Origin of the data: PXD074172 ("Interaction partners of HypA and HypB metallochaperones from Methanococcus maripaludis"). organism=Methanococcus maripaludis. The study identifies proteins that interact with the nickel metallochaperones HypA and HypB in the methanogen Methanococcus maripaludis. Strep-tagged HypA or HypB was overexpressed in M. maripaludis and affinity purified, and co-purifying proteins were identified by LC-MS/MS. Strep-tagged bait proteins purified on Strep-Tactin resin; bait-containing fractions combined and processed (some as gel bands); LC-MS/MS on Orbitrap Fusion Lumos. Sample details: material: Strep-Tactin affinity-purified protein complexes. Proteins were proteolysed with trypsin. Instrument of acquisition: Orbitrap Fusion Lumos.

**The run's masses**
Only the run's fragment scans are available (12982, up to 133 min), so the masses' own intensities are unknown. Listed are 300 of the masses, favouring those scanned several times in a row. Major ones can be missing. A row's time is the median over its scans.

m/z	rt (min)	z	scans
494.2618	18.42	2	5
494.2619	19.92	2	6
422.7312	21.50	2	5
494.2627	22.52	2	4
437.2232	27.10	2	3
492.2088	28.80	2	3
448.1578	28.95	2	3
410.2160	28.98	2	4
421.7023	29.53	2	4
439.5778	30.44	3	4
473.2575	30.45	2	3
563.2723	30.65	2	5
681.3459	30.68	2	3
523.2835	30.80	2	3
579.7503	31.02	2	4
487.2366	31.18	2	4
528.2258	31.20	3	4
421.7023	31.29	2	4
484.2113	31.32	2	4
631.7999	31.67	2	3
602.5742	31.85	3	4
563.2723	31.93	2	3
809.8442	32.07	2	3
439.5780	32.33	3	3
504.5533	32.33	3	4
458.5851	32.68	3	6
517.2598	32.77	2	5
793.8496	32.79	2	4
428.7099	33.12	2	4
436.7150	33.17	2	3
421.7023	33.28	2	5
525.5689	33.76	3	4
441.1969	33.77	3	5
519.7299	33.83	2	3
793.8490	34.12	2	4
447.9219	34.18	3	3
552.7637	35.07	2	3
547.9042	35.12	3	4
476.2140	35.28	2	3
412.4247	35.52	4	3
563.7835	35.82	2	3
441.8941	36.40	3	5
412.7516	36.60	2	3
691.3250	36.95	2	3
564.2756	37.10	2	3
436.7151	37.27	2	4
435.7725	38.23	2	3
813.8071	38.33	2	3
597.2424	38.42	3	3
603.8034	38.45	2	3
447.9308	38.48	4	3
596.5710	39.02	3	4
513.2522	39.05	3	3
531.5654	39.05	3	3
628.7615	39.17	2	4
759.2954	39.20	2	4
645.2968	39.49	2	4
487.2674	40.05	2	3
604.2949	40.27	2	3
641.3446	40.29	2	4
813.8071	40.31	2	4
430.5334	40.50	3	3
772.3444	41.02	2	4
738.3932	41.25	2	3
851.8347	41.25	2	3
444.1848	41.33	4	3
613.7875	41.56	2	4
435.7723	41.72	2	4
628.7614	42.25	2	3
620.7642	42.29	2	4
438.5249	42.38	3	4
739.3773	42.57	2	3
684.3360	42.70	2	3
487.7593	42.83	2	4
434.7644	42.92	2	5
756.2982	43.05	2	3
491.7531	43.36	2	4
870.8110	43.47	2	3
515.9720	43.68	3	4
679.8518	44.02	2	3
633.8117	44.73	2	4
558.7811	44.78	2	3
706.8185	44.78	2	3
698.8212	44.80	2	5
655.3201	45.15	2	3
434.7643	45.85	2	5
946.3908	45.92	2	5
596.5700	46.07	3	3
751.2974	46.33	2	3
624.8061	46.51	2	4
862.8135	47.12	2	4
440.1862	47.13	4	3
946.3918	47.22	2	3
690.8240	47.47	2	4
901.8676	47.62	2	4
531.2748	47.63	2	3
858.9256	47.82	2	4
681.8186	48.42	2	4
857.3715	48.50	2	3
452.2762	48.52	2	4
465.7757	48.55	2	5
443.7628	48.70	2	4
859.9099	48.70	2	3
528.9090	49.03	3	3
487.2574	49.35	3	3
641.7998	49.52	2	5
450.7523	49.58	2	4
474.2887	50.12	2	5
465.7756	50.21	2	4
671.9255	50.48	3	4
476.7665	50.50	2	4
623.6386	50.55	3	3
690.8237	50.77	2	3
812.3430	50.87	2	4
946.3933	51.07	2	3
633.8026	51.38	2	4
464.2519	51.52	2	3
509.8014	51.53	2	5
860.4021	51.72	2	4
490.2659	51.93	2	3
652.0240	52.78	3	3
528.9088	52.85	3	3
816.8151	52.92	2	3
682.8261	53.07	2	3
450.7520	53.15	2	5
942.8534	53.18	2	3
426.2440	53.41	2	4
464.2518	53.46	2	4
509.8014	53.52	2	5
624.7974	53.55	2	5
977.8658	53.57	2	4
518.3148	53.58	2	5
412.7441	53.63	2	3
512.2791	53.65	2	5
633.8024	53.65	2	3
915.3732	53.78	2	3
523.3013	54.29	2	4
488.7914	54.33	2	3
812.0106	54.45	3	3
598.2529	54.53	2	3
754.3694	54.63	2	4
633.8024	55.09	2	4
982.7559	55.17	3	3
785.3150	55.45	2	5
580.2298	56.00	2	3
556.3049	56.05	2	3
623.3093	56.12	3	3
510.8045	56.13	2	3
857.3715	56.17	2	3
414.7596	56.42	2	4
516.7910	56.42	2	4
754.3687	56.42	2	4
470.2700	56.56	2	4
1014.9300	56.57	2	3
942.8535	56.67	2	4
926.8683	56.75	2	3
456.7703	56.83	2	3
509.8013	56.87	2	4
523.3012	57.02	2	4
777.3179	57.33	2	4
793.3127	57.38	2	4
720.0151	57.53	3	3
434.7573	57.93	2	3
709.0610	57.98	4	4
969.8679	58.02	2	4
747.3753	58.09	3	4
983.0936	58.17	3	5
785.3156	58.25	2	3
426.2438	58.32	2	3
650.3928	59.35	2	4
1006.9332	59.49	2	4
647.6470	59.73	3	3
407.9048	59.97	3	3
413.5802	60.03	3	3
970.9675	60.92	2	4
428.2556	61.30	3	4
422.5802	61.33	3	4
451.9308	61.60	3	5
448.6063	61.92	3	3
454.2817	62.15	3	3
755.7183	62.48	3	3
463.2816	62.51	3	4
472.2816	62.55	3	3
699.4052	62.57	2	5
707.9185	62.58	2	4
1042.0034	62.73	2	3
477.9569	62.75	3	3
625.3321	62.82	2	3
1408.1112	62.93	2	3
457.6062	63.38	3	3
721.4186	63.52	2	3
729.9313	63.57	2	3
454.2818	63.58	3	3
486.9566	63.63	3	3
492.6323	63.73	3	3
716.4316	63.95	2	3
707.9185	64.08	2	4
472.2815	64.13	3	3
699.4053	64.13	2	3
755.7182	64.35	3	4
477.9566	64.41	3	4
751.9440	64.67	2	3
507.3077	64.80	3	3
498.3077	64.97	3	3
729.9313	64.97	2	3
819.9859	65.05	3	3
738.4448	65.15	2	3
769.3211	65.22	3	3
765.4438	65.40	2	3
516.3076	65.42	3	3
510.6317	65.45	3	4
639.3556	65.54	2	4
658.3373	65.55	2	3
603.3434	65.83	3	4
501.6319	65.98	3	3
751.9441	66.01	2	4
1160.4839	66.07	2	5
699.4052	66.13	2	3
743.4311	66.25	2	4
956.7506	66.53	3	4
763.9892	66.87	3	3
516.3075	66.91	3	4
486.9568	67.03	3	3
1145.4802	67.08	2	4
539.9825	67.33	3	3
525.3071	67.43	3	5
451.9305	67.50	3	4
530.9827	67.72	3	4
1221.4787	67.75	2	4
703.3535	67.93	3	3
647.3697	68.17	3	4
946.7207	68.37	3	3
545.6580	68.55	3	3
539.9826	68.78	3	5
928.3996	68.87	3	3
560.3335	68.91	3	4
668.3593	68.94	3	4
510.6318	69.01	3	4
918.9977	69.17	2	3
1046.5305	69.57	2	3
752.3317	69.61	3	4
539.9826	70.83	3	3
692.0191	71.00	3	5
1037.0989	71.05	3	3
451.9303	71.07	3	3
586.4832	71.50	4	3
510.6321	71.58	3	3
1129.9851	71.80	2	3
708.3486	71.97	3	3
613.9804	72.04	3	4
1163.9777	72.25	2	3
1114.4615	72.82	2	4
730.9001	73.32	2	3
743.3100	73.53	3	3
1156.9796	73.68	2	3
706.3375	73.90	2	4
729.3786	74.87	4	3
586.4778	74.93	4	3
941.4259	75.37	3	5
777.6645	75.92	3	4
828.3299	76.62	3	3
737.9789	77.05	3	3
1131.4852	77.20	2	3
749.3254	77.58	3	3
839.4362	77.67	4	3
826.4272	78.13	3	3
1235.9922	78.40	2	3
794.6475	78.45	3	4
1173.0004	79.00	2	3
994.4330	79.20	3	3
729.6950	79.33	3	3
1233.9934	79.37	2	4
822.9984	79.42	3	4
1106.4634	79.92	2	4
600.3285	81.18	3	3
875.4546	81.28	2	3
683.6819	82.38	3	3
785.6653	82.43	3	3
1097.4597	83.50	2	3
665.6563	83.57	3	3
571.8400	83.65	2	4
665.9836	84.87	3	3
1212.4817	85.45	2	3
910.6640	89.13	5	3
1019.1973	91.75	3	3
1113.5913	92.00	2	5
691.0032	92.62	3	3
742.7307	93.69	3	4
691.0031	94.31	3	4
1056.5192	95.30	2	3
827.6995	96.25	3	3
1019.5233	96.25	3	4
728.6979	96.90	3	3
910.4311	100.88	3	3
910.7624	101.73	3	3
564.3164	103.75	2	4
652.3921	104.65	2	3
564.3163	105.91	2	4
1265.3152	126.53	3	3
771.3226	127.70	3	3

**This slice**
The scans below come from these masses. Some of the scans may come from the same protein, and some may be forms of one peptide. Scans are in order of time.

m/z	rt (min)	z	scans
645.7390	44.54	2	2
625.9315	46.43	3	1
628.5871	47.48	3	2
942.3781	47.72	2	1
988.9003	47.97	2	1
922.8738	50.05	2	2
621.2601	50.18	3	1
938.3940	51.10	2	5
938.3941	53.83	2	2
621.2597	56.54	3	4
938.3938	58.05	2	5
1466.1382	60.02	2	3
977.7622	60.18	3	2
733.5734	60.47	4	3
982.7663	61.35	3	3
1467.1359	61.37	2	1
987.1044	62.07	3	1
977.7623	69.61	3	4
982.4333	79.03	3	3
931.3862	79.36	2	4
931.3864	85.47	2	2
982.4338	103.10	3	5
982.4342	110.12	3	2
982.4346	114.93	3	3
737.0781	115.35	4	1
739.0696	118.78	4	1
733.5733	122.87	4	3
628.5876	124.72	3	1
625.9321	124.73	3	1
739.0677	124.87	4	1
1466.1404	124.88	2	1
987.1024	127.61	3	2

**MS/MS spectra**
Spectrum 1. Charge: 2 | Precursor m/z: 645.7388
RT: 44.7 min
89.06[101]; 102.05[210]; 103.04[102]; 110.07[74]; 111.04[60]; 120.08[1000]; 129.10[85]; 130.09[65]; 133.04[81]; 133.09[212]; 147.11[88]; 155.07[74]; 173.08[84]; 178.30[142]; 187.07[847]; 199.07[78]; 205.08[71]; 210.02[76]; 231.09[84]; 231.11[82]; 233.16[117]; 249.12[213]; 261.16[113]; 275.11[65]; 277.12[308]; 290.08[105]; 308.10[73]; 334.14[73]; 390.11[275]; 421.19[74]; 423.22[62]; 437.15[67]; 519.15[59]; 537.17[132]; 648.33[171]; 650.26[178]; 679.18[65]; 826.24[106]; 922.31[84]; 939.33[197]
Candidates:
1. IFC(+57.02)NDC(+57.02)EFEG	0.99
Annotated peaks:
120.08  imm. F
187.07  y2-18
277.12  internal EF
390.11  internal C(+57.02)ND
249.12  internal EF-28
102.05  imm. E
939.33  b7
650.26  b5
537.17  internal FC(+57.02)ND
233.16  a2
261.16  b2
290.08  internal C(+57.02)E
922.31  b7-17
133.04  imm. C(cam)
421.19  b3
334.14  y3-18
308.10  internal FC(+57.02)
205.08  y2
437.15  internal C(+57.02)EF

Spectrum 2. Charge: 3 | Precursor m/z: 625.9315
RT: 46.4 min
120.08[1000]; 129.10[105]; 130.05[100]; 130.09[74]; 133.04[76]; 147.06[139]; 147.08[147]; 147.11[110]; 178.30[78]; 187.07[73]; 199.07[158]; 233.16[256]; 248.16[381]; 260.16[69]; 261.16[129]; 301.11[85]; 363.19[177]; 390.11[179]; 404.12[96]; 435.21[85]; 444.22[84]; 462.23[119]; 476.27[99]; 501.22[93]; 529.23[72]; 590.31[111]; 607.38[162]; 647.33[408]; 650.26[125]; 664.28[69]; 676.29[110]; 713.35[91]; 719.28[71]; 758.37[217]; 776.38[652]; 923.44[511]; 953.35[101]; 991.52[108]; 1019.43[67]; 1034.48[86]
Candidates:
1. IFC(+71.04)NDC(+57.02)EFEGNLDTK	0.90
Annotated peaks:
120.08  imm. F
776.38  y7
923.44  y8
647.33  y6
248.16  y2
233.16  a2
758.37  y7-18
390.11  internal NDC(+57.02)
363.19  y3
261.16  b2
462.23  y8^2
590.31  y5
147.11  y1
129.10  y1-18
953.35  b7
476.27  y4
404.12  internal C(+71.04)ND
1034.48  y9-18
301.11  internal EGN
435.21  b3
133.04  imm. C(cam)
130.09  y1-17
187.07  internal EG
664.28  b5

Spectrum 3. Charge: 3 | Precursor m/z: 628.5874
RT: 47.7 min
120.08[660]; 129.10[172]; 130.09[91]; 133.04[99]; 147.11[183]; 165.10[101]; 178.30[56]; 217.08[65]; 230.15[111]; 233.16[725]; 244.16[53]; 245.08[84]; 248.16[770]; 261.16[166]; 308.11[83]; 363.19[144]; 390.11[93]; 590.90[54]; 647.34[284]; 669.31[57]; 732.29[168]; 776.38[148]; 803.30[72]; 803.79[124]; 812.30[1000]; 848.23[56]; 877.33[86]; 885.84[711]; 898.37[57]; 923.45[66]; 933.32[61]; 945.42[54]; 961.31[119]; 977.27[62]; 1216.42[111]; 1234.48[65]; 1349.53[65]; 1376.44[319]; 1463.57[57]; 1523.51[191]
Relative to scan 2, the neutral mass is about 7.97 Da heavier. The peaks in common include that scan's b2, y1, y2, y3, y6, y7 and y8. Moved by the same mass: scan 2's b7 to 961.31.
Candidates:
1. IFC(+57.02)NDC(+57.02)EFEGNLDTK, carrying a sodium ion in place of a proton (+21.982 Da) at an undetermined site	0.90
Annotated peaks:
812.30  y13^2
248.16  y2
233.16  a2
885.84  y14^2
120.08  imm. F
647.34  y6
147.11  y1
129.10  y1-18
732.29  y12^2
261.16  b2
776.38  y7
363.19  y3
803.79  y13-17^2
961.31  b7
230.15  y2-18
133.04  imm. C(cam)
390.11  internal C(+57.02)ND
130.09  y1-17
877.33  y14-17^2
308.11  internal FC(+57.02)
803.30  y13-18^2
923.45  y8
217.08  internal DT
1349.53  y11
933.32  a7
1463.57  y12
590.90  y14^3

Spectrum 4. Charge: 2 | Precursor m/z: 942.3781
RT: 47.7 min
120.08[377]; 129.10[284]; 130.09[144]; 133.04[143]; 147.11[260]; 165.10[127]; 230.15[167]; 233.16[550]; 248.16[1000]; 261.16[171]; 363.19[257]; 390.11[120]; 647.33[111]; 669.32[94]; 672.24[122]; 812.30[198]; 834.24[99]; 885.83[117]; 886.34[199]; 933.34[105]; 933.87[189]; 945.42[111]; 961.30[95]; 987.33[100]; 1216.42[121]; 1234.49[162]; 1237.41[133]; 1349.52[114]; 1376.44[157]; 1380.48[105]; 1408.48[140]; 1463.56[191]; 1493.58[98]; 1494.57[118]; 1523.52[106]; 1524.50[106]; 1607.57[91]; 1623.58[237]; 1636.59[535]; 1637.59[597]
Same neutral mass as scan 3, at another charge and at about the same time. Shared peaks include scan 3's y1, y2, y3, y6, y11, y12, y13^2 and y14^2.
Candidates:
1. IFC(+57.02)NDC(+57.02)EFEGNLDTK plus a sodium ion in place of a proton (+21.982 Da), site not determined	0.90
Annotated peaks:
248.16  y2
1637.59  b13+i
233.16  a2
1636.59  b13
120.08  imm. F
129.10  y1-18
147.11  y1
363.19  y3
1623.58  y13
886.34  y14^2+i
812.30  y13^2
1463.56  y12
933.87  parent-17^2
261.16  b2
230.15  y2-18
1234.49  y10
130.09  y1-17
133.04  imm. C(cam)
1408.48  b11
1237.41  b9
390.11  internal C(+57.02)ND
885.83  y14^2
1349.52  y11
647.33  y6
1380.48  a11
961.30  b7

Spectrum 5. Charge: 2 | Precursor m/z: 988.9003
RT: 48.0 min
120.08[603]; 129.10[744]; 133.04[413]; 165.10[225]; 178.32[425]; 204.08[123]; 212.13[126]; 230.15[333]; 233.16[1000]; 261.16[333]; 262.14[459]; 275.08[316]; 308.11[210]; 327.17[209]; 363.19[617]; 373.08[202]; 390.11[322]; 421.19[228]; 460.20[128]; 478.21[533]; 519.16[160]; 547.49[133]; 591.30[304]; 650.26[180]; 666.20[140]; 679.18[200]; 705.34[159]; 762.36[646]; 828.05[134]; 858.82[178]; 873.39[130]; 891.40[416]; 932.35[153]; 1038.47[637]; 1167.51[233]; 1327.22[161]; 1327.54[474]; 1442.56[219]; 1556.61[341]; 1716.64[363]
Against scan 1, the neutral mass is about 686.32 Da heavier. The peaks in common include that scan's b2, b3 and b5. Shifted by that mass: that scan's y2 to 891.40 (y8 here).
Candidates:
1. IFC(+57.02)NDC(+57.02)EFEGNLDTKD	0.99
Annotated peaks:
233.16  a2
762.36  y7
1038.47  y9
363.19  y3
120.08  imm. F
478.21  y4
1327.54  y11
262.14  y2
891.40  y8
133.04  imm. C(cam)
1716.64  y14
1556.61  y13
261.16  b2
230.15  internal TK
390.11  internal C(+57.02)ND
275.08  internal C(+57.02)N
591.30  y5
1167.51  y10
421.19  b3
1442.56  y12
308.11  internal FC(+57.02)
650.26  b5
858.82  y14^2
705.34  y6
932.35  y15^2
873.39  y8-18
460.20  y4-18

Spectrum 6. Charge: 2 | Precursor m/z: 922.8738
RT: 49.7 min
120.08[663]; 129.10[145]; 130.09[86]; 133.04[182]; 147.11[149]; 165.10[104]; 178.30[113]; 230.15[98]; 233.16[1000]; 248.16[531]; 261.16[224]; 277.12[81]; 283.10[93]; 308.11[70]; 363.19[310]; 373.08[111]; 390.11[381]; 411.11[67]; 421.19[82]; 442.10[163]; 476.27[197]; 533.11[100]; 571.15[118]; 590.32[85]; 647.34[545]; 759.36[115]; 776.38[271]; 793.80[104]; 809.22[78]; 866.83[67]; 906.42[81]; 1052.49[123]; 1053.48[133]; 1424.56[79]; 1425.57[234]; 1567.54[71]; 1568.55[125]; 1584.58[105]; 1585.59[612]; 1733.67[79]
Candidates:
1. IFC(+57.02)NDC(+57.02)EFEGD(-18.01)LDTK	0.40
2. IFC(+57.02)NDC(+57.02)EFE(-18.01)GDLDTK	0.30
3. IFC(+57.02)ND(-18.01)C(+57.02)EFEGDLDTK	0.15
Same sequence; the site is what is uncertain.
Annotated peaks for the first candidate:
233.16  a2
120.08  imm. F
248.16  y2
390.11  internal C(+57.02)ND
363.19  y3
261.16  b2
476.27  y4
133.04  imm. C(cam)
147.11  y1
129.10  y1-18
1584.58  y13
230.15  y2-18
130.09  y1-17
421.19  b3
906.42  y8
277.12  internal EF
1424.56  y12
308.11  internal FC(+57.02)

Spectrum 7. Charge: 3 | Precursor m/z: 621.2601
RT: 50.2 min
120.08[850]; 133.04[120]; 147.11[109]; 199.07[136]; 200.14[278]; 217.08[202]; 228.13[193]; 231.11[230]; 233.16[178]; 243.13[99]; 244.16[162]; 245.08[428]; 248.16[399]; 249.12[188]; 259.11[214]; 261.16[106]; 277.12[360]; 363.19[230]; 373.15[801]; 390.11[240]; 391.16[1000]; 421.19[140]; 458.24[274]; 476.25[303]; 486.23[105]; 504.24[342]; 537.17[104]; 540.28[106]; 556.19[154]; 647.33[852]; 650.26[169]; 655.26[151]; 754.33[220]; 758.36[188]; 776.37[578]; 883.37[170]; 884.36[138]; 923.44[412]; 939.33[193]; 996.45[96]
Relative to scan 2, this peptide measures about 14.01 Da lighter. The peaks in common include that scan's b2, y1, y2, y3, y6, y7 and y8. Shifted by that mass: scan 2's b3 to 421.19, b5 to 650.26, b7 to 939.33.
Candidates:
1. IFC(+57.02)NDC(+57.02)EFEGNLDTK	0.99
Annotated peaks:
647.33  y6
120.08  imm. F
776.37  y7
923.44  y8
248.16  y2
390.11  internal C(+57.02)ND
363.19  y3
939.33  b7
758.36  y7-18
233.16  a2
650.26  b5
421.19  b3
133.04  imm. C(cam)
147.11  y1
261.16  b2
537.17  internal FC(+57.02)ND

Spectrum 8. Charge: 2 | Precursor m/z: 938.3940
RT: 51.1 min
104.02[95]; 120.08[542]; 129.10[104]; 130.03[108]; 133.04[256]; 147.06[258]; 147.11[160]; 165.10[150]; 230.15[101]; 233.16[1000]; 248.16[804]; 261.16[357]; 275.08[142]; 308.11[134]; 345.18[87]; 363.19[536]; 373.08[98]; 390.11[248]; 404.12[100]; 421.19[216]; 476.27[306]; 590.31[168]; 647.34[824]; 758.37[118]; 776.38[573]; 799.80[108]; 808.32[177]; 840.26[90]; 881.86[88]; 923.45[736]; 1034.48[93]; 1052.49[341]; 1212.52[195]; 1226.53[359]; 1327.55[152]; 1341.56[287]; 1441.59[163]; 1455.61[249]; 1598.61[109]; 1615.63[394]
Compared with scan 7, this peptide measures about 14.01 Da heavier. Shared peaks include scan 7's b2, b3, y1, y2, y3, y6, y7 and y8.
Candidates:
1. IFC(+57.02)ND(+14.02)C(+57.02)EFEGNLDTK	0.85
2. none of these	0.15
Annotated peaks:
233.16  a2
647.34  y6
248.16  y2
923.45  y8
776.38  y7
120.08  imm. F
363.19  y3
1615.63  y13
261.16  b2
1052.49  y9
476.27  y4
1341.56  y11
133.04  imm. C(cam)
1455.61  y12
421.19  b3
1212.52  y10
808.32  y13^2
590.31  y5
147.11  y1
275.08  internal C(+57.02)N
308.11  internal FC(+57.02)
758.37  y7-18
1598.61  y13-17
799.80  y13-17^2
129.10  y1-18
230.15  y2-18
404.12  internal C(+57.02)ND(+14.02)
1034.48  y9-18
881.86  y14^2
345.18  y3-18

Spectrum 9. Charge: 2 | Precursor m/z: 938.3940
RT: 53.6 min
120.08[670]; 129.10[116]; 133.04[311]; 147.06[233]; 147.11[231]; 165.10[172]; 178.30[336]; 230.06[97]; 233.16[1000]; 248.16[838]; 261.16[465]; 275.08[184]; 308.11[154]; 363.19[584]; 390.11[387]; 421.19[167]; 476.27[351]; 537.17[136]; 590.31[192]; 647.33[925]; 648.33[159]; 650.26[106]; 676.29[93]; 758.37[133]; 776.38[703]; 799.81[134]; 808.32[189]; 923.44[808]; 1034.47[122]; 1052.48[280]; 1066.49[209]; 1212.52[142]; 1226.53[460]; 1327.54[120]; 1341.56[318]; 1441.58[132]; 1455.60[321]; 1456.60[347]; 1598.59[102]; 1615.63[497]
The same precursor as scan 8, but 2 min later. A modification may sit on another residue here, which would move the fragments between the two sites. Recurring here: that scan's y5, y6, y7, y8, y11, y12, y13 and y13^2.
Candidates:
1. IFC(+57.02)NDC(+57.02)E(+14.02)FEGNLDTK	0.85
2. IFC(+57.02)ND(+14.02)C(+57.02)EFEGNLDTK	0.05
Same sequence; the site is what is uncertain.
Annotated peaks for the first candidate:
233.16  a2
647.33  y6
248.16  y2
923.44  y8
776.38  y7
120.08  imm. F
363.19  y3
1615.63  y13
261.16  b2
1226.53  y10
390.11  internal C(+57.02)ND
476.27  y4
1456.60  y12+i
1455.60  y12
1341.56  y11
133.04  imm. C(cam)
147.11  y1
1066.49  y9
590.31  y5
808.32  y13^2
275.08  internal C(+57.02)N
421.19  b3
308.11  internal FC(+57.02)
537.17  internal FC(+57.02)ND
799.81  y13-17^2
758.37  y7-18
129.10  y1-18
650.26  b5
1598.59  y13-17

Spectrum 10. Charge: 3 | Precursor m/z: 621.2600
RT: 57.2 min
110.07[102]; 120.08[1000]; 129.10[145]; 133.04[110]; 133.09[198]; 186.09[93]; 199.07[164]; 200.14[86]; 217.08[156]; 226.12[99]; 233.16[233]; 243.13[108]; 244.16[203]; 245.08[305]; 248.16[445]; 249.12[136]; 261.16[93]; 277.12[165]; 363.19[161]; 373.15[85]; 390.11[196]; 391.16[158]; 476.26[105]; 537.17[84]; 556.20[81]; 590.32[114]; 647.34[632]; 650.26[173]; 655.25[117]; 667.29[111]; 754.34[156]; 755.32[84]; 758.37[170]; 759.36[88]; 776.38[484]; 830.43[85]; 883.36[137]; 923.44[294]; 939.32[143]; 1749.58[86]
Same precursor as scan 7, but 7 min later. Recurring here: scan 7's b2, b5, b7, y2, y3, y6, y7 and y8.
Candidates:
1. IFC(+57.02)NDC(+57.02)EFEGNLDTK	0.99
Annotated peaks:
120.08  imm. F
647.34  y6
776.38  y7
248.16  y2
923.44  y8
233.16  a2
390.11  internal C(+57.02)ND
650.26  b5
758.37  y7-18
277.12  internal EF
199.07  internal DT-18
363.19  y3
217.08  internal DT
129.10  y1-18
939.32  b7
249.12  internal EF-28
590.32  y5
133.04  imm. C(cam)
261.16  b2
537.17  internal FC(+57.02)ND

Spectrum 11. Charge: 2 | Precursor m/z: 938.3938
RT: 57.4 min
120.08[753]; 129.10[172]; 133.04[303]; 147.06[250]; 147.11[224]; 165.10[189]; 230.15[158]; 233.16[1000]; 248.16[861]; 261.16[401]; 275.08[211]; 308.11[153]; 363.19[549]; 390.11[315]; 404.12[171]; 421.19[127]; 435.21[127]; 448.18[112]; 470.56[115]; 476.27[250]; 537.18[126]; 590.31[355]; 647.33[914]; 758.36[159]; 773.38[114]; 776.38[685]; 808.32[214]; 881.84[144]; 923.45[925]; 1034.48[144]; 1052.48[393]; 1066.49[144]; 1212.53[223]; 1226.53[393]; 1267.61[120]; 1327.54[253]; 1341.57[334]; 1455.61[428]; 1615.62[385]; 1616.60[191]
Candidates: unknown

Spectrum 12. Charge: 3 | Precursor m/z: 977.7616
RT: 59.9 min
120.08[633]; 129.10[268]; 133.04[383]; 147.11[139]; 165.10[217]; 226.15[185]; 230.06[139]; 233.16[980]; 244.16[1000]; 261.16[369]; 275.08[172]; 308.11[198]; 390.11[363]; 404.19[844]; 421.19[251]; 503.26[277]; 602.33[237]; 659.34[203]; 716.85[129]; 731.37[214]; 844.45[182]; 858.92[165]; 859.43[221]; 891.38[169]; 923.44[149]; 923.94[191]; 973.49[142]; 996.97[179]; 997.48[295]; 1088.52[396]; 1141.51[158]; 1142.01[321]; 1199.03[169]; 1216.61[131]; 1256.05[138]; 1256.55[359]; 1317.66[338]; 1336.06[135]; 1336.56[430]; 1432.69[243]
Relative to scan 5, the neutral mass is about 954.48 Da heavier. Shared peaks include scan 5's b2 and b3. Shifted by that mass, divided by the ion's charge: scan 5's y2 to 1216.61 (y10 here), y3 to 1317.66 (y11 here), y4 to 1432.69 (y12 here), y14^2 to 1336.06 (y22^2 here).
Candidates:
1. IFC(+57.02)NDC(+57.02)EFEGNLDTKDELEVVC(+57.02)PK	0.99
Annotated peaks:
244.16  y2
233.16  a2
404.19  y3
120.08  imm. F
1088.52  y9
133.04  imm. C(cam)
261.16  b2
390.11  internal C(+57.02)ND
1256.55  y21^2+i
1317.66  y11
1142.01  y19^2+i
997.48  y17^2+i
503.26  y4
129.10  y1-18
421.19  b3
1432.69  y12
602.33  y5
859.43  y15^2+i
731.37  y6
659.34  y11^2
308.11  internal FC(+57.02)
923.94  y16^2+i
226.15  y2-18
844.45  y7
996.97  y17^2
275.08  internal C(+57.02)N
1199.03  y20^2
858.92  y15^2
1141.51  y19^2
923.44  y16^2
973.49  y8
147.11  y1
1256.05  y21^2
1336.06  y22^2
1216.61  y10
716.85  y12^2

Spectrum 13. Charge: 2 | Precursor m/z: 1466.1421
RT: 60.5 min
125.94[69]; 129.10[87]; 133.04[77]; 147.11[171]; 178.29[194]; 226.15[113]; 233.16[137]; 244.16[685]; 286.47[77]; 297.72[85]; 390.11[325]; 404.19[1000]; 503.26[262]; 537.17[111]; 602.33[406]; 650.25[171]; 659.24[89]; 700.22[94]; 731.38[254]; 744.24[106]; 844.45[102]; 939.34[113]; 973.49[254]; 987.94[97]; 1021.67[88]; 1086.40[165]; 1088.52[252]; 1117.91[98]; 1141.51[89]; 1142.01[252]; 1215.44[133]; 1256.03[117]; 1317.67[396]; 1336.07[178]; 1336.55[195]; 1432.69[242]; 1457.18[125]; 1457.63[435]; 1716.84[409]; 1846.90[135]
Same neutral mass as scan 12, at another charge. The peaks in common include scan 12's y6, y7, y8, y9, y11, y12, y19^2 and y22^2.
Candidates:
1. IFC(+57.02)NDC(+57.02)EFEGNLDTKDELEVVC(+57.02)PK	0.99
Annotated peaks:
404.19  y3
244.16  y2
1457.63  parent-17^2
1716.84  y15
602.33  y5
1317.67  y11
390.11  internal C(+57.02)ND
503.26  y4
731.38  y6
973.49  y8
1088.52  y9
1432.69  y12
1336.07  y22^2
147.11  y1
650.25  b5
1086.40  b8
233.16  a2
1215.44  b9
1256.03  b21-17^2
226.15  y2-18
939.34  b7
844.45  y7
1141.51  y19^2
129.10  y1-18
133.04  imm. C(cam)

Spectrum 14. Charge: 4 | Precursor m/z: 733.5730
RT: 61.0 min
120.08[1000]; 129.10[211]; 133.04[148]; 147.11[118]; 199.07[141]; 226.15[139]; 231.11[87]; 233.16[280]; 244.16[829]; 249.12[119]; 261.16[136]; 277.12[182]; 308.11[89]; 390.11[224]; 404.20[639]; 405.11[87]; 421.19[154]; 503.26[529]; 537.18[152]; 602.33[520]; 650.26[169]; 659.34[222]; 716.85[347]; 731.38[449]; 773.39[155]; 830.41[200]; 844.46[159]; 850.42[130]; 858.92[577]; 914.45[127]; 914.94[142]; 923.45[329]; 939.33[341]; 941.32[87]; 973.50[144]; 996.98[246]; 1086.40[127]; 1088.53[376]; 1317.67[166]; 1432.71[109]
Same neutral mass as scan 12, at another charge. Shared peaks include scan 12's y8, y9, y11, y11^2, y12^2, y15^2, y16^2 and y17^2.
Candidates:
1. IFC(+57.02)NDC(+57.02)EFEGNLDTKDELEVVC(+57.02)PK	0.99
Annotated peaks:
120.08  imm. F
244.16  y2
404.20  y3
858.92  y15^2
503.26  y4
602.33  y5
731.38  y6
1088.53  y9
716.85  y12^2
939.33  b7
923.45  y16^2
233.16  a2
996.98  y17^2
390.11  internal C(+57.02)ND
659.34  y11^2
129.10  y1-18
830.41  y14^2
277.12  internal EF
650.26  b5
1317.67  y11
844.46  y7
773.39  y13^2
421.19  b3
537.18  internal FC(+57.02)ND
133.04  imm. C(cam)
973.50  y8
914.94  y16-17^2
226.15  y2-18
261.16  b2
850.42  y15-17^2
1086.40  b8
914.45  y16-18^2
249.12  internal EF-28
147.11  y1
308.11  internal FC(+57.02)
405.11  internal DC(+57.02)E

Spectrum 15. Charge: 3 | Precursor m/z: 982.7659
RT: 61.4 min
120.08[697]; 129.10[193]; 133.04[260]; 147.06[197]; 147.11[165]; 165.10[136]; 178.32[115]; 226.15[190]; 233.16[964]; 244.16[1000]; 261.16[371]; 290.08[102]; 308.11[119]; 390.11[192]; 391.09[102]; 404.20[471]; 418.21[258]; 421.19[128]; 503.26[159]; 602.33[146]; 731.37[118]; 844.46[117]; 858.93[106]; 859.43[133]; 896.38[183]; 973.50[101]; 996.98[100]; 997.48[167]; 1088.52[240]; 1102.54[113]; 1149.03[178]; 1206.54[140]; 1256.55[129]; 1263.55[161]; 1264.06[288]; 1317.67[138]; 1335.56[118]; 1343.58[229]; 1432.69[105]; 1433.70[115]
Candidates:
1. IFC(+57.02)NDC(+57.02)E(+14.02)FEGDLDTKDELEVVC(+57.02)PK	0.70
2. IFC(+57.02)NDC(+57.02)EFE(+14.02)GDLDTKDELEVVC(+57.02)PK	0.10
3. none of these	0.20
Same sequence; the site is what is uncertain.
Annotated peaks for the first candidate:
244.16  y2
233.16  a2
120.08  imm. F
404.20  y3
261.16  b2
1264.06  y21^2+i
133.04  imm. C(cam)
1088.52  y9
1343.58  y22^2
129.10  y1-18
390.11  internal C(+57.02)ND
226.15  y2-18
1149.03  y19^2
997.48  y17^2
147.11  y1
1263.55  y21^2
503.26  y4
602.33  y5
1206.54  y20^2
1317.67  y11
859.43  y15^2
421.19  b3
308.11  internal FC(+57.02)
731.37  y6
844.46  y7
1433.70  y12+i
1432.69  y12
973.50  y8

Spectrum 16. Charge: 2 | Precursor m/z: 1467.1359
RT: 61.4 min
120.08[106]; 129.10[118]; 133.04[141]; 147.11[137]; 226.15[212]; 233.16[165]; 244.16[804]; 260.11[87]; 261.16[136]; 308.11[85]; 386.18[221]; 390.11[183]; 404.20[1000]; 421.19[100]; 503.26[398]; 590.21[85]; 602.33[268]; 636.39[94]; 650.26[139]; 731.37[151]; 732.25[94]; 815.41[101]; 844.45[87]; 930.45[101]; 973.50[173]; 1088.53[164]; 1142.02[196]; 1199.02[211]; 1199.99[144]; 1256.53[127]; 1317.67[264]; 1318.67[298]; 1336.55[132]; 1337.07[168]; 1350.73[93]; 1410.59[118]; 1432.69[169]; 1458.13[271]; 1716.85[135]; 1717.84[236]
Candidates:
1. IFC(+57.02)NDC(+57.02)EFEGDLDTKDELEVVC(+57.02)PK with an M+1 precursor	0.99
Annotated peaks:
404.20  y3
244.16  y2
503.26  y4
1318.67  y11+i
1458.13  parent-17^2
602.33  y5
1317.67  y11
1717.84  y15
386.18  y3-18
226.15  y2-18
1142.02  y19^2
390.11  internal C(+57.02)ND
973.50  y8
1432.69  y12
233.16  a2
1088.53  y9
731.37  y6
133.04  imm. C(cam)
650.26  b5
147.11  y1
261.16  b2
1336.55  y22^2
1256.53  y21^2
129.10  y1-18
120.08  imm. F
421.19  b3
260.11  internal VC(+57.02)
844.45  y7
308.11  internal FC(+57.02)

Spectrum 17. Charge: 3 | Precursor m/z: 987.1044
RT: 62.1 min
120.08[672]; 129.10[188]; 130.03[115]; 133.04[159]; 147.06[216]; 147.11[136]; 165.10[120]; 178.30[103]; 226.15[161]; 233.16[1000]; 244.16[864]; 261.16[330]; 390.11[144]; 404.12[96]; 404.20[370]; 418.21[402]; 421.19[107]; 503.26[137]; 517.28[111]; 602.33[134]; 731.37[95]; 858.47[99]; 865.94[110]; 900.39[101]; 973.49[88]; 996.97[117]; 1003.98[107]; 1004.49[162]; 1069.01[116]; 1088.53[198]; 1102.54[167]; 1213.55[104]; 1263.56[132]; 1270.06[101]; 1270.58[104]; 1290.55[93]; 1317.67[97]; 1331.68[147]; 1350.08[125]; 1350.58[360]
Candidates: no peptide assigned

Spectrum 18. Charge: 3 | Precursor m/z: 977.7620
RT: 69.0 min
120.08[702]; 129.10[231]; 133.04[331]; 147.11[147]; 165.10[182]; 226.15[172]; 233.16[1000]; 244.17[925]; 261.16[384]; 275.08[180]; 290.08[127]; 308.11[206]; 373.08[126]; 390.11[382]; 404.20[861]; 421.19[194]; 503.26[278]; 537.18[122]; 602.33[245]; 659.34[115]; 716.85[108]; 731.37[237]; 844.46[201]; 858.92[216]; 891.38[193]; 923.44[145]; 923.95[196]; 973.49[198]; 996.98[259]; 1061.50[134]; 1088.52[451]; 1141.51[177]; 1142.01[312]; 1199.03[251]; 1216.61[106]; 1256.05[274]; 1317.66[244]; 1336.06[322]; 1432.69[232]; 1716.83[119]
The same precursor as scan 12, but 9 min later. Shared peaks include that scan's y12^2, y15^2, y16^2, y17^2, y19^2, y20^2, y21^2 and y22^2.
Candidates:
1. IFC(+57.02)NDC(+57.02)EFEGNLDTKDELEVVC(+57.02)PK	0.99
Annotated peaks:
233.16  a2
244.17  y2
404.20  y3
120.08  imm. F
1088.52  y9
261.16  b2
390.11  internal C(+57.02)ND
133.04  imm. C(cam)
1336.06  y22^2
1142.01  y19^2+i
503.26  y4
1256.05  y21^2
996.98  y17^2
1199.03  y20^2
602.33  y5
1317.66  y11
731.37  y6
1432.69  y12
129.10  y1-18
858.92  y15^2
308.11  internal FC(+57.02)
844.46  y7
973.49  y8
923.95  y16^2+i
421.19  b3
275.08  internal C(+57.02)N
1141.51  y19^2
226.15  y2-18
147.11  y1
923.44  y16^2
1061.50  y18^2
290.08  internal C(+57.02)E
537.18  internal FC(+57.02)ND
1716.83  y15
659.34  y11^2
716.85  y12^2
1216.61  y10

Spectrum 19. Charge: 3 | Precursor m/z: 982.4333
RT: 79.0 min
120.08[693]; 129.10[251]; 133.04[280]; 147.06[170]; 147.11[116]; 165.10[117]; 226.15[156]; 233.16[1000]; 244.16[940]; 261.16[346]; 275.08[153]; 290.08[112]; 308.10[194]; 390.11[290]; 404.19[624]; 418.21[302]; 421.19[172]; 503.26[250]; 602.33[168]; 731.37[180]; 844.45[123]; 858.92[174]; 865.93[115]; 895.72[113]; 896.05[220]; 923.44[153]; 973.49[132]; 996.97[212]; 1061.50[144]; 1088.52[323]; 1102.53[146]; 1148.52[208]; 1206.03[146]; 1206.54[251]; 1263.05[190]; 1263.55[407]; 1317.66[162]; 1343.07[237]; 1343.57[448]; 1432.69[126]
Against scan 13, the neutral mass is about 14.01 Da heavier. Recurring here: that scan's y4, y5, y6, y7, y8, y9, y11 and y12. Shifted by that mass, divided by the ion's charge: that scan's y19^2 to 1148.52, y22^2 to 1343.07.
Candidates:
1. IFC(+57.02)NDC(+57.02)E(+14.02)FEGNLDTKDELEVVC(+57.02)PK	0.75
2. IFC(+57.02)ND(+14.02)C(+57.02)EFEGNLDTKDELEVVC(+57.02)PK	0.10
3. none of these	0.15
Same sequence; the site is what is uncertain.
Annotated peaks for the first candidate:
233.16  a2
244.16  y2
120.08  imm. F
404.19  y3
1343.57  y22^2+i
1263.55  y21^2+i
261.16  b2
1088.52  y9
390.11  internal C(+57.02)ND
133.04  imm. C(cam)
129.10  y1-18
1206.54  y20^2+i
503.26  y4
1343.07  y22^2
896.05  y22^3+i
996.97  y17^2
1148.52  y19^2
308.10  internal FC(+57.02)
1263.05  y21^2
731.37  y6
858.92  y15^2
421.19  b3
602.33  y5
1317.66  y11
226.15  y2-18
275.08  internal C(+57.02)N
923.44  y16^2
1206.03  y20^2
973.49  y8
1432.69  y12
844.45  y7
147.11  y1
895.72  y22^3

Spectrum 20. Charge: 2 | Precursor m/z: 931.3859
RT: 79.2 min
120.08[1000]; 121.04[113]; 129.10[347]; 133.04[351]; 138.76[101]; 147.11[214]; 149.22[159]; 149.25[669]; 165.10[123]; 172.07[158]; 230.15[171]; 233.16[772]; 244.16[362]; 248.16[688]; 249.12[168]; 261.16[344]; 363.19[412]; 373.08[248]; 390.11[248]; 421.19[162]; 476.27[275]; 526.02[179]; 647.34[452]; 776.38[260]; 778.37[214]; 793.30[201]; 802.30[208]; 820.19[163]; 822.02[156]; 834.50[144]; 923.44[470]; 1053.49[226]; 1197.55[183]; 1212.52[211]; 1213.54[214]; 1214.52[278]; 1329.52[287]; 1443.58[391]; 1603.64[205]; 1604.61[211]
Same neutral mass as scan 10, at another charge, but 22 min later. The peaks in common include scan 10's b2, y2, y3, y6, y7 and y8.
Candidates:
1. IFC(+57.02)NDC(+57.02)EFEGNLDTK	0.99
Annotated peaks:
120.08  imm. F
233.16  a2
248.16  y2
923.44  y8
647.34  y6
363.19  y3
133.04  imm. C(cam)
129.10  y1-18
261.16  b2
476.27  y4
776.38  y7
390.11  internal C(+57.02)ND
147.11  y1
1212.52  y10
230.15  y2-18
421.19  b3
172.07  internal GN

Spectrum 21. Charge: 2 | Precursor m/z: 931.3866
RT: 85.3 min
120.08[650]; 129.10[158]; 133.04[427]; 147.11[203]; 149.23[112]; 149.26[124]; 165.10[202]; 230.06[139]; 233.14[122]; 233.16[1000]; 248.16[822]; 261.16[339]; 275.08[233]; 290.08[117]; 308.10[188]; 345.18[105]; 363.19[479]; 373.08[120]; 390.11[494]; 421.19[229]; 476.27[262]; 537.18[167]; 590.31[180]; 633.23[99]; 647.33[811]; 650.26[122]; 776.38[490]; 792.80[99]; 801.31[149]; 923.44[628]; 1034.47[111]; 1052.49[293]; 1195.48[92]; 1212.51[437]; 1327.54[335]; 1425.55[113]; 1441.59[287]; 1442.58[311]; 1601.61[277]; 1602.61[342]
The same neutral mass as scan 7, at another charge, but 35 min later. Shared peaks include scan 7's b3, b5, y1, y2, y3, y6, y7 and y8.
Candidates:
1. IFC(+57.02)NDC(+57.02)EFEGNLDTK	0.99
Annotated peaks:
233.16  a2
248.16  y2
647.33  y6
120.08  imm. F
923.44  y8
390.11  internal C(+57.02)ND
776.38  y7
363.19  y3
1212.51  y10
133.04  imm. C(cam)
1602.61  y13+i
261.16  b2
1327.54  y11
1052.49  y9
1441.59  y12
1601.61  y13
476.27  y4
275.08  internal C(+57.02)N
421.19  b3
147.11  y1
308.10  internal FC(+57.02)
590.31  y5
537.18  internal FC(+57.02)ND
129.10  y1-18
801.31  y13^2
650.26  b5
290.08  internal C(+57.02)E
1034.47  y9-18
345.18  y3-18
792.80  y13-17^2
633.23  b5-17
1195.48  y10-17

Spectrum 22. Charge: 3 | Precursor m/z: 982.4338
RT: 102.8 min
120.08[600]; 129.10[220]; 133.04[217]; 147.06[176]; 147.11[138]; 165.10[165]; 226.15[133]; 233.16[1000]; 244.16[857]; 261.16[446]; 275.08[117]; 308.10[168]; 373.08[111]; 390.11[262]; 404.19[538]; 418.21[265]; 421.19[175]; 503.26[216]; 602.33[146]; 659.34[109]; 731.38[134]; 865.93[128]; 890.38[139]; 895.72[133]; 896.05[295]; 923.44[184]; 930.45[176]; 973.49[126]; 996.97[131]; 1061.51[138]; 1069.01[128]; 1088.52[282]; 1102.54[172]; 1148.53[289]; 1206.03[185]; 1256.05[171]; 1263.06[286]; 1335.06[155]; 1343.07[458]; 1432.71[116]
Compared with scan 13, this peptide measures about 14.01 Da heavier. Recurring here: that scan's y2, y3, y4, y5, y6, y8, y9 and y12. Shifted by that mass, divided by the ion's charge: that scan's y19^2 to 1148.53, y22^2 to 1343.07.
Candidates:
1. IFC(+57.02)NDC(+57.02)E(+14.02)FEGNLDTKDELEVVC(+57.02)PK	0.55
2. IFC(+57.02)NDC(+57.02)EFE(+14.02)GNLDTKDELEVVC(+57.02)PK	0.10
3. IFC(+57.02)ND(+14.02)C(+57.02)EFEGNLDTKDELEVVC(+57.02)PK	0.05
4. IFC(+57.02)NDC(+57.02)EFEGNLD(+14.02)TKDELEVVC(+57.02)PK	0.05
5. none of these	0.25
Same sequence; the site is what is uncertain.
Annotated peaks for the first candidate:
233.16  a2
244.16  y2
120.08  imm. F
404.19  y3
1343.07  y22^2
261.16  b2
896.05  y22^3+i
1148.53  y19^2
1263.06  y21^2
1088.52  y9
390.11  internal C(+57.02)ND
129.10  y1-18
133.04  imm. C(cam)
503.26  y4
1206.03  y20^2
923.44  y16^2
421.19  b3
308.10  internal FC(+57.02)
602.33  y5
147.11  y1
731.38  y6
226.15  y2-18
895.72  y22^3
996.97  y17^2
973.49  y8
275.08  internal C(+57.02)N
1432.71  y12
659.34  y11^2

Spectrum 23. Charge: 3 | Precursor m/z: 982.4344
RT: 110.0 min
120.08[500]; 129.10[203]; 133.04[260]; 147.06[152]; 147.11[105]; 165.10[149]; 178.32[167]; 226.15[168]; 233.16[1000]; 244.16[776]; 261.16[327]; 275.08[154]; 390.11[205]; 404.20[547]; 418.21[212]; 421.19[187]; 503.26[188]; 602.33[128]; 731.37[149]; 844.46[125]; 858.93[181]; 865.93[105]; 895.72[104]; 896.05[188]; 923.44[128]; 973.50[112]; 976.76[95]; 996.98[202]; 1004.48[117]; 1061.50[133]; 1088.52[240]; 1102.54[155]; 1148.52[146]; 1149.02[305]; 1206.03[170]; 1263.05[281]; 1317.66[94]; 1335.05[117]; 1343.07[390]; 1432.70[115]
Candidates: unknown

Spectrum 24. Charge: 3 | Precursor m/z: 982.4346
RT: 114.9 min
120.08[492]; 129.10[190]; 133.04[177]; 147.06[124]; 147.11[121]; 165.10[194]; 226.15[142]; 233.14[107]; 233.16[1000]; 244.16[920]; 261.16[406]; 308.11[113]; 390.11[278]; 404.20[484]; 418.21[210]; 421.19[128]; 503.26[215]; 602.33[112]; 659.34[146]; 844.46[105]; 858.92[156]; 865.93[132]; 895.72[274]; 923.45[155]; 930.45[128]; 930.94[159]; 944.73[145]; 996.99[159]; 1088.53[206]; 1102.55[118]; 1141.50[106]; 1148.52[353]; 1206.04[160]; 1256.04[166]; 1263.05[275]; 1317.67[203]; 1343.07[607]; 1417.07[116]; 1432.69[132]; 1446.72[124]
Candidates: none found

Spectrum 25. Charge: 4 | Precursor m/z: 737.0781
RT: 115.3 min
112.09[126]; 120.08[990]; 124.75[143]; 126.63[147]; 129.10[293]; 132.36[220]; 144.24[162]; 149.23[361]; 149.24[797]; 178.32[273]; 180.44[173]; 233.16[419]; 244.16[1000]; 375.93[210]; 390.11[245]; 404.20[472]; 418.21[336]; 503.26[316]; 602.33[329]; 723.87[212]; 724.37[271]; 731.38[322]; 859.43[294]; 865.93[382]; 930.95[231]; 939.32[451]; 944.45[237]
Candidates:
1. IFC(+57.02)NDC(+57.02)EFEGNLDTKDELEVVC(+71.04)PK	0.40
2. none of these	0.60
Annotated peaks:
244.16  y2
120.08  imm. F
939.32  b7
233.16  a2
865.93  y15^2
418.21  y3
129.10  y1-18

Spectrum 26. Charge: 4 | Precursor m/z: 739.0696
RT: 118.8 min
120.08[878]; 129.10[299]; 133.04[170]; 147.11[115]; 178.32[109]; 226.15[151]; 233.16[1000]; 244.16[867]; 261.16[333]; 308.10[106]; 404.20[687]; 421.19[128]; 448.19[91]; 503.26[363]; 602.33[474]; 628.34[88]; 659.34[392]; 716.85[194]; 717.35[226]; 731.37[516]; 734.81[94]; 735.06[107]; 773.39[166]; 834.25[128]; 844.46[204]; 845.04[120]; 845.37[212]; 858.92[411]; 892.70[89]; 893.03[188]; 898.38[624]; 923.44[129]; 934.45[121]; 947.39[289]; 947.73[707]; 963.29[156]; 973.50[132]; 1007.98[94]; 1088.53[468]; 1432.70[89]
Compared with scan 13, this peptide measures about 21.98 Da heavier. Recurring here: that scan's y3, y4, y5, y6, y7, y8, y9 and y12.
Candidates:
1. IFC(+57.02)NDC(+57.02)EFEGNLDTKDELEVVC(+57.02)PK and a sodium ion in place of a proton (+21.982 Da), position not fixed by the fragments	0.90
Annotated peaks:
233.16  a2
120.08  imm. F
244.16  y2
947.73  y23^3+i
404.20  y3
898.38  y22^3
731.37  y6
602.33  y5
1088.53  y9
858.92  y15^2
659.34  y11^2
503.26  y4
261.16  b2
129.10  y1-18
947.39  y23^3
717.35  y12^2+i
845.37  y21^3+i
844.46  y7
716.85  y12^2
133.04  imm. C(cam)
773.39  y13^2
226.15  y2-18
973.50  y8
421.19  b3
934.45  y16^2
845.04  y21^3
147.11  y1
735.06  parent-17^4+i
308.10  internal FC(+57.02)
734.81  parent-17^4
1007.98  y17^2
1432.70  y12

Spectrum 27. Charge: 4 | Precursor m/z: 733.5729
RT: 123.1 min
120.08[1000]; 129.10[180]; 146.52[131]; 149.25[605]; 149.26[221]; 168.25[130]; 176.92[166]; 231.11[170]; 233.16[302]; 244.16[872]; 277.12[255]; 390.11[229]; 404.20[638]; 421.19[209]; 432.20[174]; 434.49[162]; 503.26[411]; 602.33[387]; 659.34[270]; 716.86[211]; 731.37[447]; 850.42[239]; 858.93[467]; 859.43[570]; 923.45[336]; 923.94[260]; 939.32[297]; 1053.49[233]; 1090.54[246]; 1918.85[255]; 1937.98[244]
Same precursor as scan 14, but 62 min later. The peaks in common include scan 14's y3, y4, y5, y6, y11^2, y12^2, y15^2 and y16^2.
Candidates:
1. IFC(+57.02)NDC(+57.02)EFEGNLDTKDELEVVC(+57.02)PK	0.90
Annotated peaks:
120.08  imm. F
244.16  y2
404.20  y3
859.43  y15^2+i
858.93  y15^2
731.37  y6
503.26  y4
602.33  y5
923.45  y16^2
233.16  a2
939.32  b7
659.34  y11^2
277.12  internal EF
850.42  y15-17^2
390.11  internal C(+57.02)ND
716.86  y12^2
421.19  b3
129.10  y1-18

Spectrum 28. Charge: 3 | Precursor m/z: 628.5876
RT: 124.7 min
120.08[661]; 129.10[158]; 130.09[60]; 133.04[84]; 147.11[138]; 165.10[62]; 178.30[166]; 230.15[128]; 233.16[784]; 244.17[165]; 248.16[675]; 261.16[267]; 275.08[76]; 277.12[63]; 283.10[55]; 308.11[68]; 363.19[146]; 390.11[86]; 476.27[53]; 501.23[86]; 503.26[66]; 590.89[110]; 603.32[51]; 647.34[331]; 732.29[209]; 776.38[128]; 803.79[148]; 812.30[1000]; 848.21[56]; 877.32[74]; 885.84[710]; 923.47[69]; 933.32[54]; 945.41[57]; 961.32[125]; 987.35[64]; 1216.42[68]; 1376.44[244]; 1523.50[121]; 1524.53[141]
The same precursor as scan 3, but 77 min later. A modification may sit on another residue here, which would move the fragments between the two sites. Shared peaks include that scan's y2, y3, y6, y7, y12^2, y13^2, y14^2 and y14^3.
Candidates:
1. IFC(+57.02)NDC(+57.02)EFEGNLDTK plus a sodium ion in place of a proton (+21.982 Da), site not determined	0.90
Annotated peaks:
812.30  y13^2
233.16  a2
885.84  y14^2
248.16  y2
120.08  imm. F
647.34  y6
261.16  b2
732.29  y12^2
129.10  y1-18
803.79  y13-17^2
363.19  y3
147.11  y1
230.15  y2-18
776.38  y7
961.32  b7
590.89  y14^3
133.04  imm. C(cam)
275.08  internal C(+57.02)N
877.32  y14-17^2
308.11  internal FC(+57.02)
277.12  internal EF
130.09  y1-17
933.32  a7
476.27  y4

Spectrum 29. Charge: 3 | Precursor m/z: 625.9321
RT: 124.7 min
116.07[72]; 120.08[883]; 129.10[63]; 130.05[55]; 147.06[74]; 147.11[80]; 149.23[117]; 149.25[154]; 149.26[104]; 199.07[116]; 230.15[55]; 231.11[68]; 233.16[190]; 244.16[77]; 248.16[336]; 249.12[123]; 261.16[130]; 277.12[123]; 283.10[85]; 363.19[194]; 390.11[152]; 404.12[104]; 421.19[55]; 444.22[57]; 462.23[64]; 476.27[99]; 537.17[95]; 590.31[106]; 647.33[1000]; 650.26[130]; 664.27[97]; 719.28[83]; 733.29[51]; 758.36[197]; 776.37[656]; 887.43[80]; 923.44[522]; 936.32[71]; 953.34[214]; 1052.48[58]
The same precursor as scan 2, but 78 min later. The peaks in common include that scan's y2, y3, y4, y5, y6, y7, y8 and y8^2.
Candidates:
1. IFC(+71.04)NDC(+57.02)EFEGNLDTK	0.70
2. none of these	0.30
Annotated peaks:
647.33  y6
120.08  imm. F
776.37  y7
923.44  y8
248.16  y2
953.34  b7
758.36  y7-18
363.19  y3
233.16  a2
390.11  internal NDC(+57.02)
261.16  b2
249.12  internal EF-28
277.12  internal EF
590.31  y5
404.12  internal C(+71.04)ND
476.27  y4
664.27  b5
147.11  y1
116.07  y2-17^2
936.32  b7-17
462.23  y8^2
129.10  y1-18
1052.48  y9
230.15  y2-18

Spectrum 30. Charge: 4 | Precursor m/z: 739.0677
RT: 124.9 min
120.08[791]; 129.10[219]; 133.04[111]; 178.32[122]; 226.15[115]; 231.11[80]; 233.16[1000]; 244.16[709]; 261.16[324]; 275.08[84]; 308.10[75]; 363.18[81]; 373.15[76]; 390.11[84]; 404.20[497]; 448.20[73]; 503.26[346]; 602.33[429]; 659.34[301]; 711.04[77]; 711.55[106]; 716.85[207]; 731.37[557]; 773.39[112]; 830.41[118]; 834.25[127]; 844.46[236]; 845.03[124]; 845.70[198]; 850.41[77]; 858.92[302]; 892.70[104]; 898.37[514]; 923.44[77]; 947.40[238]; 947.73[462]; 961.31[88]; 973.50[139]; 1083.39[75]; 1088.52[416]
The same precursor as scan 26, but 6 min later. A modification may sit on another residue here, which would move the fragments between the two sites. Recurring here: that scan's y9, y11^2, y12^2, y13^2, y15^2, y21^3, y22^3 and y23^3.
Candidates:
1. IFC(+57.02)NDC(+57.02)EFEGNLDTKDELEVVC(+57.02)PK, carrying a sodium ion in place of a proton (+21.982 Da) at an undetermined site	0.90
Annotated peaks:
233.16  a2
120.08  imm. F
244.16  y2
731.37  y6
898.37  y22^3
404.20  y3
947.73  y23^3+i
602.33  y5
1088.52  y9
503.26  y4
261.16  b2
858.92  y15^2
659.34  y11^2
947.40  y23^3
844.46  y7
129.10  y1-18
716.85  y12^2
973.50  y8
845.03  y21^3
830.41  y14^2
226.15  y2-18
773.39  y13^2
133.04  imm. C(cam)
961.31  b7
275.08  internal C(+57.02)N
923.44  y16^2
850.41  y15-17^2
308.10  internal FC(+57.02)

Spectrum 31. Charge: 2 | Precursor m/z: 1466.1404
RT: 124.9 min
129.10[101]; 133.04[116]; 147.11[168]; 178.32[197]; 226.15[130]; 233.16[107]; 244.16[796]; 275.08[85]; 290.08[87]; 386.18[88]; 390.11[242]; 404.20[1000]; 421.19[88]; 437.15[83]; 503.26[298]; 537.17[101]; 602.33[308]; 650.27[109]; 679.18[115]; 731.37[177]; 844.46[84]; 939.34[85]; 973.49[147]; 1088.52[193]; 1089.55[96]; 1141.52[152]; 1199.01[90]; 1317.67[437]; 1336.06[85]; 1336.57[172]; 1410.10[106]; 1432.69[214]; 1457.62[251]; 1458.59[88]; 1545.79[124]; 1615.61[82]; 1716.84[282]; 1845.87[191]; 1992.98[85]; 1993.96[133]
The same neutral mass as scan 18, in a different charge state, but 56 min later. Shared peaks include scan 18's y8, y9, y11, y12, y15, y19^2, y20^2 and y22^2.
Candidates:
1. IFC(+57.02)NDC(+57.02)EFEGNLDTKDELEVVC(+57.02)PK	0.99
Annotated peaks:
404.20  y3
244.16  y2
1317.67  y11
602.33  y5
503.26  y4
1716.84  y15
1457.62  parent-17^2
390.11  internal C(+57.02)ND
1432.69  y12
1088.52  y9
1845.87  y16
731.37  y6
147.11  y1
1141.52  y19^2
973.49  y8
226.15  y2-18
1545.79  y13
133.04  imm. C(cam)
650.27  b5
233.16  a2
537.17  internal FC(+57.02)ND
129.10  y1-18
1199.01  y20^2
386.18  y3-18
421.19  b3
290.08  internal C(+57.02)E
1336.06  y22^2
939.34  b7
275.08  internal C(+57.02)N
1992.98  y17
844.46  y7
437.15  internal C(+57.02)EF

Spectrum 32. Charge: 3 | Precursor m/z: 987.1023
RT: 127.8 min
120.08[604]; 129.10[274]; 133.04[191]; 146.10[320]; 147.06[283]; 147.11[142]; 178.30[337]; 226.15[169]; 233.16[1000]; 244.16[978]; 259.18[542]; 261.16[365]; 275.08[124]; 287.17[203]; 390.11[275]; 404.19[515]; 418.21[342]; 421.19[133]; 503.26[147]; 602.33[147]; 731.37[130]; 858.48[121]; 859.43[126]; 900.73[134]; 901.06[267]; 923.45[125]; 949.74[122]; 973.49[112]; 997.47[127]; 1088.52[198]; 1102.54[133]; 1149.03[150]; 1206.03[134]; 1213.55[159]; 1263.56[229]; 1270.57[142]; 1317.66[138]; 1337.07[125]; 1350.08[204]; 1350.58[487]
Candidates: not identified

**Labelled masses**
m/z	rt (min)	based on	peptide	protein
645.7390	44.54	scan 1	IFC(+57.02)NDC(+57.02)EFEG	hypA
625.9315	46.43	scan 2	IFC(+71.04)NDC(+57.02)EFEGNLDTK	hypA
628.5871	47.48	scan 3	IFC(+57.02)NDC(+57.02)EFEGNLDTK, carrying a sodium ion in place of a proton (+21.982 Da) at an undetermined site	hypA
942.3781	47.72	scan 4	IFC(+57.02)NDC(+57.02)EFEGNLDTK, carrying a sodium ion in place of a proton (+21.982 Da) at an undetermined site	hypA
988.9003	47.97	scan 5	IFC(+57.02)NDC(+57.02)EFEGNLDTKD	hypA
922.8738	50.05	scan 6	IFC(+57.02)NDC(+57.02)EFEGD(-18.01)LDTK (site uncertain)	hypA (or a close relative)
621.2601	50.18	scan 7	IFC(+57.02)NDC(+57.02)EFEGNLDTK	hypA
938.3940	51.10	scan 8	IFC(+57.02)ND(+14.02)C(+57.02)EFEGNLDTK	hypA
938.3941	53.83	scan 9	IFC(+57.02)NDC(+57.02)E(+14.02)FEGNLDTK (site uncertain)	hypA
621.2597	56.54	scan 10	IFC(+57.02)NDC(+57.02)EFEGNLDTK	hypA
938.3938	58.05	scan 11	not assigned	-
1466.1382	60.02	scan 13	IFC(+57.02)NDC(+57.02)EFEGNLDTKDELEVVC(+57.02)PK	hypA
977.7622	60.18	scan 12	IFC(+57.02)NDC(+57.02)EFEGNLDTKDELEVVC(+57.02)PK	hypA
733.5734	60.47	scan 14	IFC(+57.02)NDC(+57.02)EFEGNLDTKDELEVVC(+57.02)PK	hypA
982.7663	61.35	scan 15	IFC(+57.02)NDC(+57.02)E(+14.02)FEGDLDTKDELEVVC(+57.02)PK (site uncertain)	hypA (or a close relative)
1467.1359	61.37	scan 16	IFC(+57.02)NDC(+57.02)EFEGDLDTKDELEVVC(+57.02)PK with an M+1 precursor	hypA (or a close relative)
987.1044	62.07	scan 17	not assigned	-
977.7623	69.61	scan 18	IFC(+57.02)NDC(+57.02)EFEGNLDTKDELEVVC(+57.02)PK	hypA
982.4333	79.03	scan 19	IFC(+57.02)NDC(+57.02)E(+14.02)FEGNLDTKDELEVVC(+57.02)PK (site uncertain)	hypA
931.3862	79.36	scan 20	IFC(+57.02)NDC(+57.02)EFEGNLDTK	hypA
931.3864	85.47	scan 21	IFC(+57.02)NDC(+57.02)EFEGNLDTK	hypA
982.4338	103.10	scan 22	IFC(+57.02)NDC(+57.02)E(+14.02)FEGNLDTKDELEVVC(+57.02)PK (uncertain)	hypA, if the peptide is right
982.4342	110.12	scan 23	not assigned	-
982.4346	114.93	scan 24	not assigned	-
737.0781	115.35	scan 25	IFC(+57.02)NDC(+57.02)EFEGNLDTKDELEVVC(+71.04)PK (only a guess)	hypA, if the peptide is right
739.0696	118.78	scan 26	IFC(+57.02)NDC(+57.02)EFEGNLDTKDELEVVC(+57.02)PK with a sodium ion in place of a proton (+21.982 Da); the site is not settled	hypA
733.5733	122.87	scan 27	IFC(+57.02)NDC(+57.02)EFEGNLDTKDELEVVC(+57.02)PK	hypA
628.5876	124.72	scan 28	IFC(+57.02)NDC(+57.02)EFEGNLDTK and a sodium ion in place of a proton (+21.982 Da), position not fixed by the fragments	hypA
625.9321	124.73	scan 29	IFC(+71.04)NDC(+57.02)EFEGNLDTK (uncertain)	hypA, if the peptide is right
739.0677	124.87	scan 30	IFC(+57.02)NDC(+57.02)EFEGNLDTKDELEVVC(+57.02)PK, carrying a sodium ion in place of a proton (+21.982 Da) at an undetermined site	hypA
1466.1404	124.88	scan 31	IFC(+57.02)NDC(+57.02)EFEGNLDTKDELEVVC(+57.02)PK	hypA
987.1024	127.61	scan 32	not assigned	-

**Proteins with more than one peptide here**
- Scans 1, 2, 3, 4, 5, 6, 7, 8, 9, 10, 12, 13, 14, 15, 16, 18, 19, 20, 21, 26, 27, 28, 30 and 31: 6 peptides of Hydrogenase maturation factor HypA (hypA, Q6M0H0). These scans cover residues 76-99 of its 126 residues. 2 of the peptides could also come from a close relative. Scans 22, 25 and 29 may belong here too.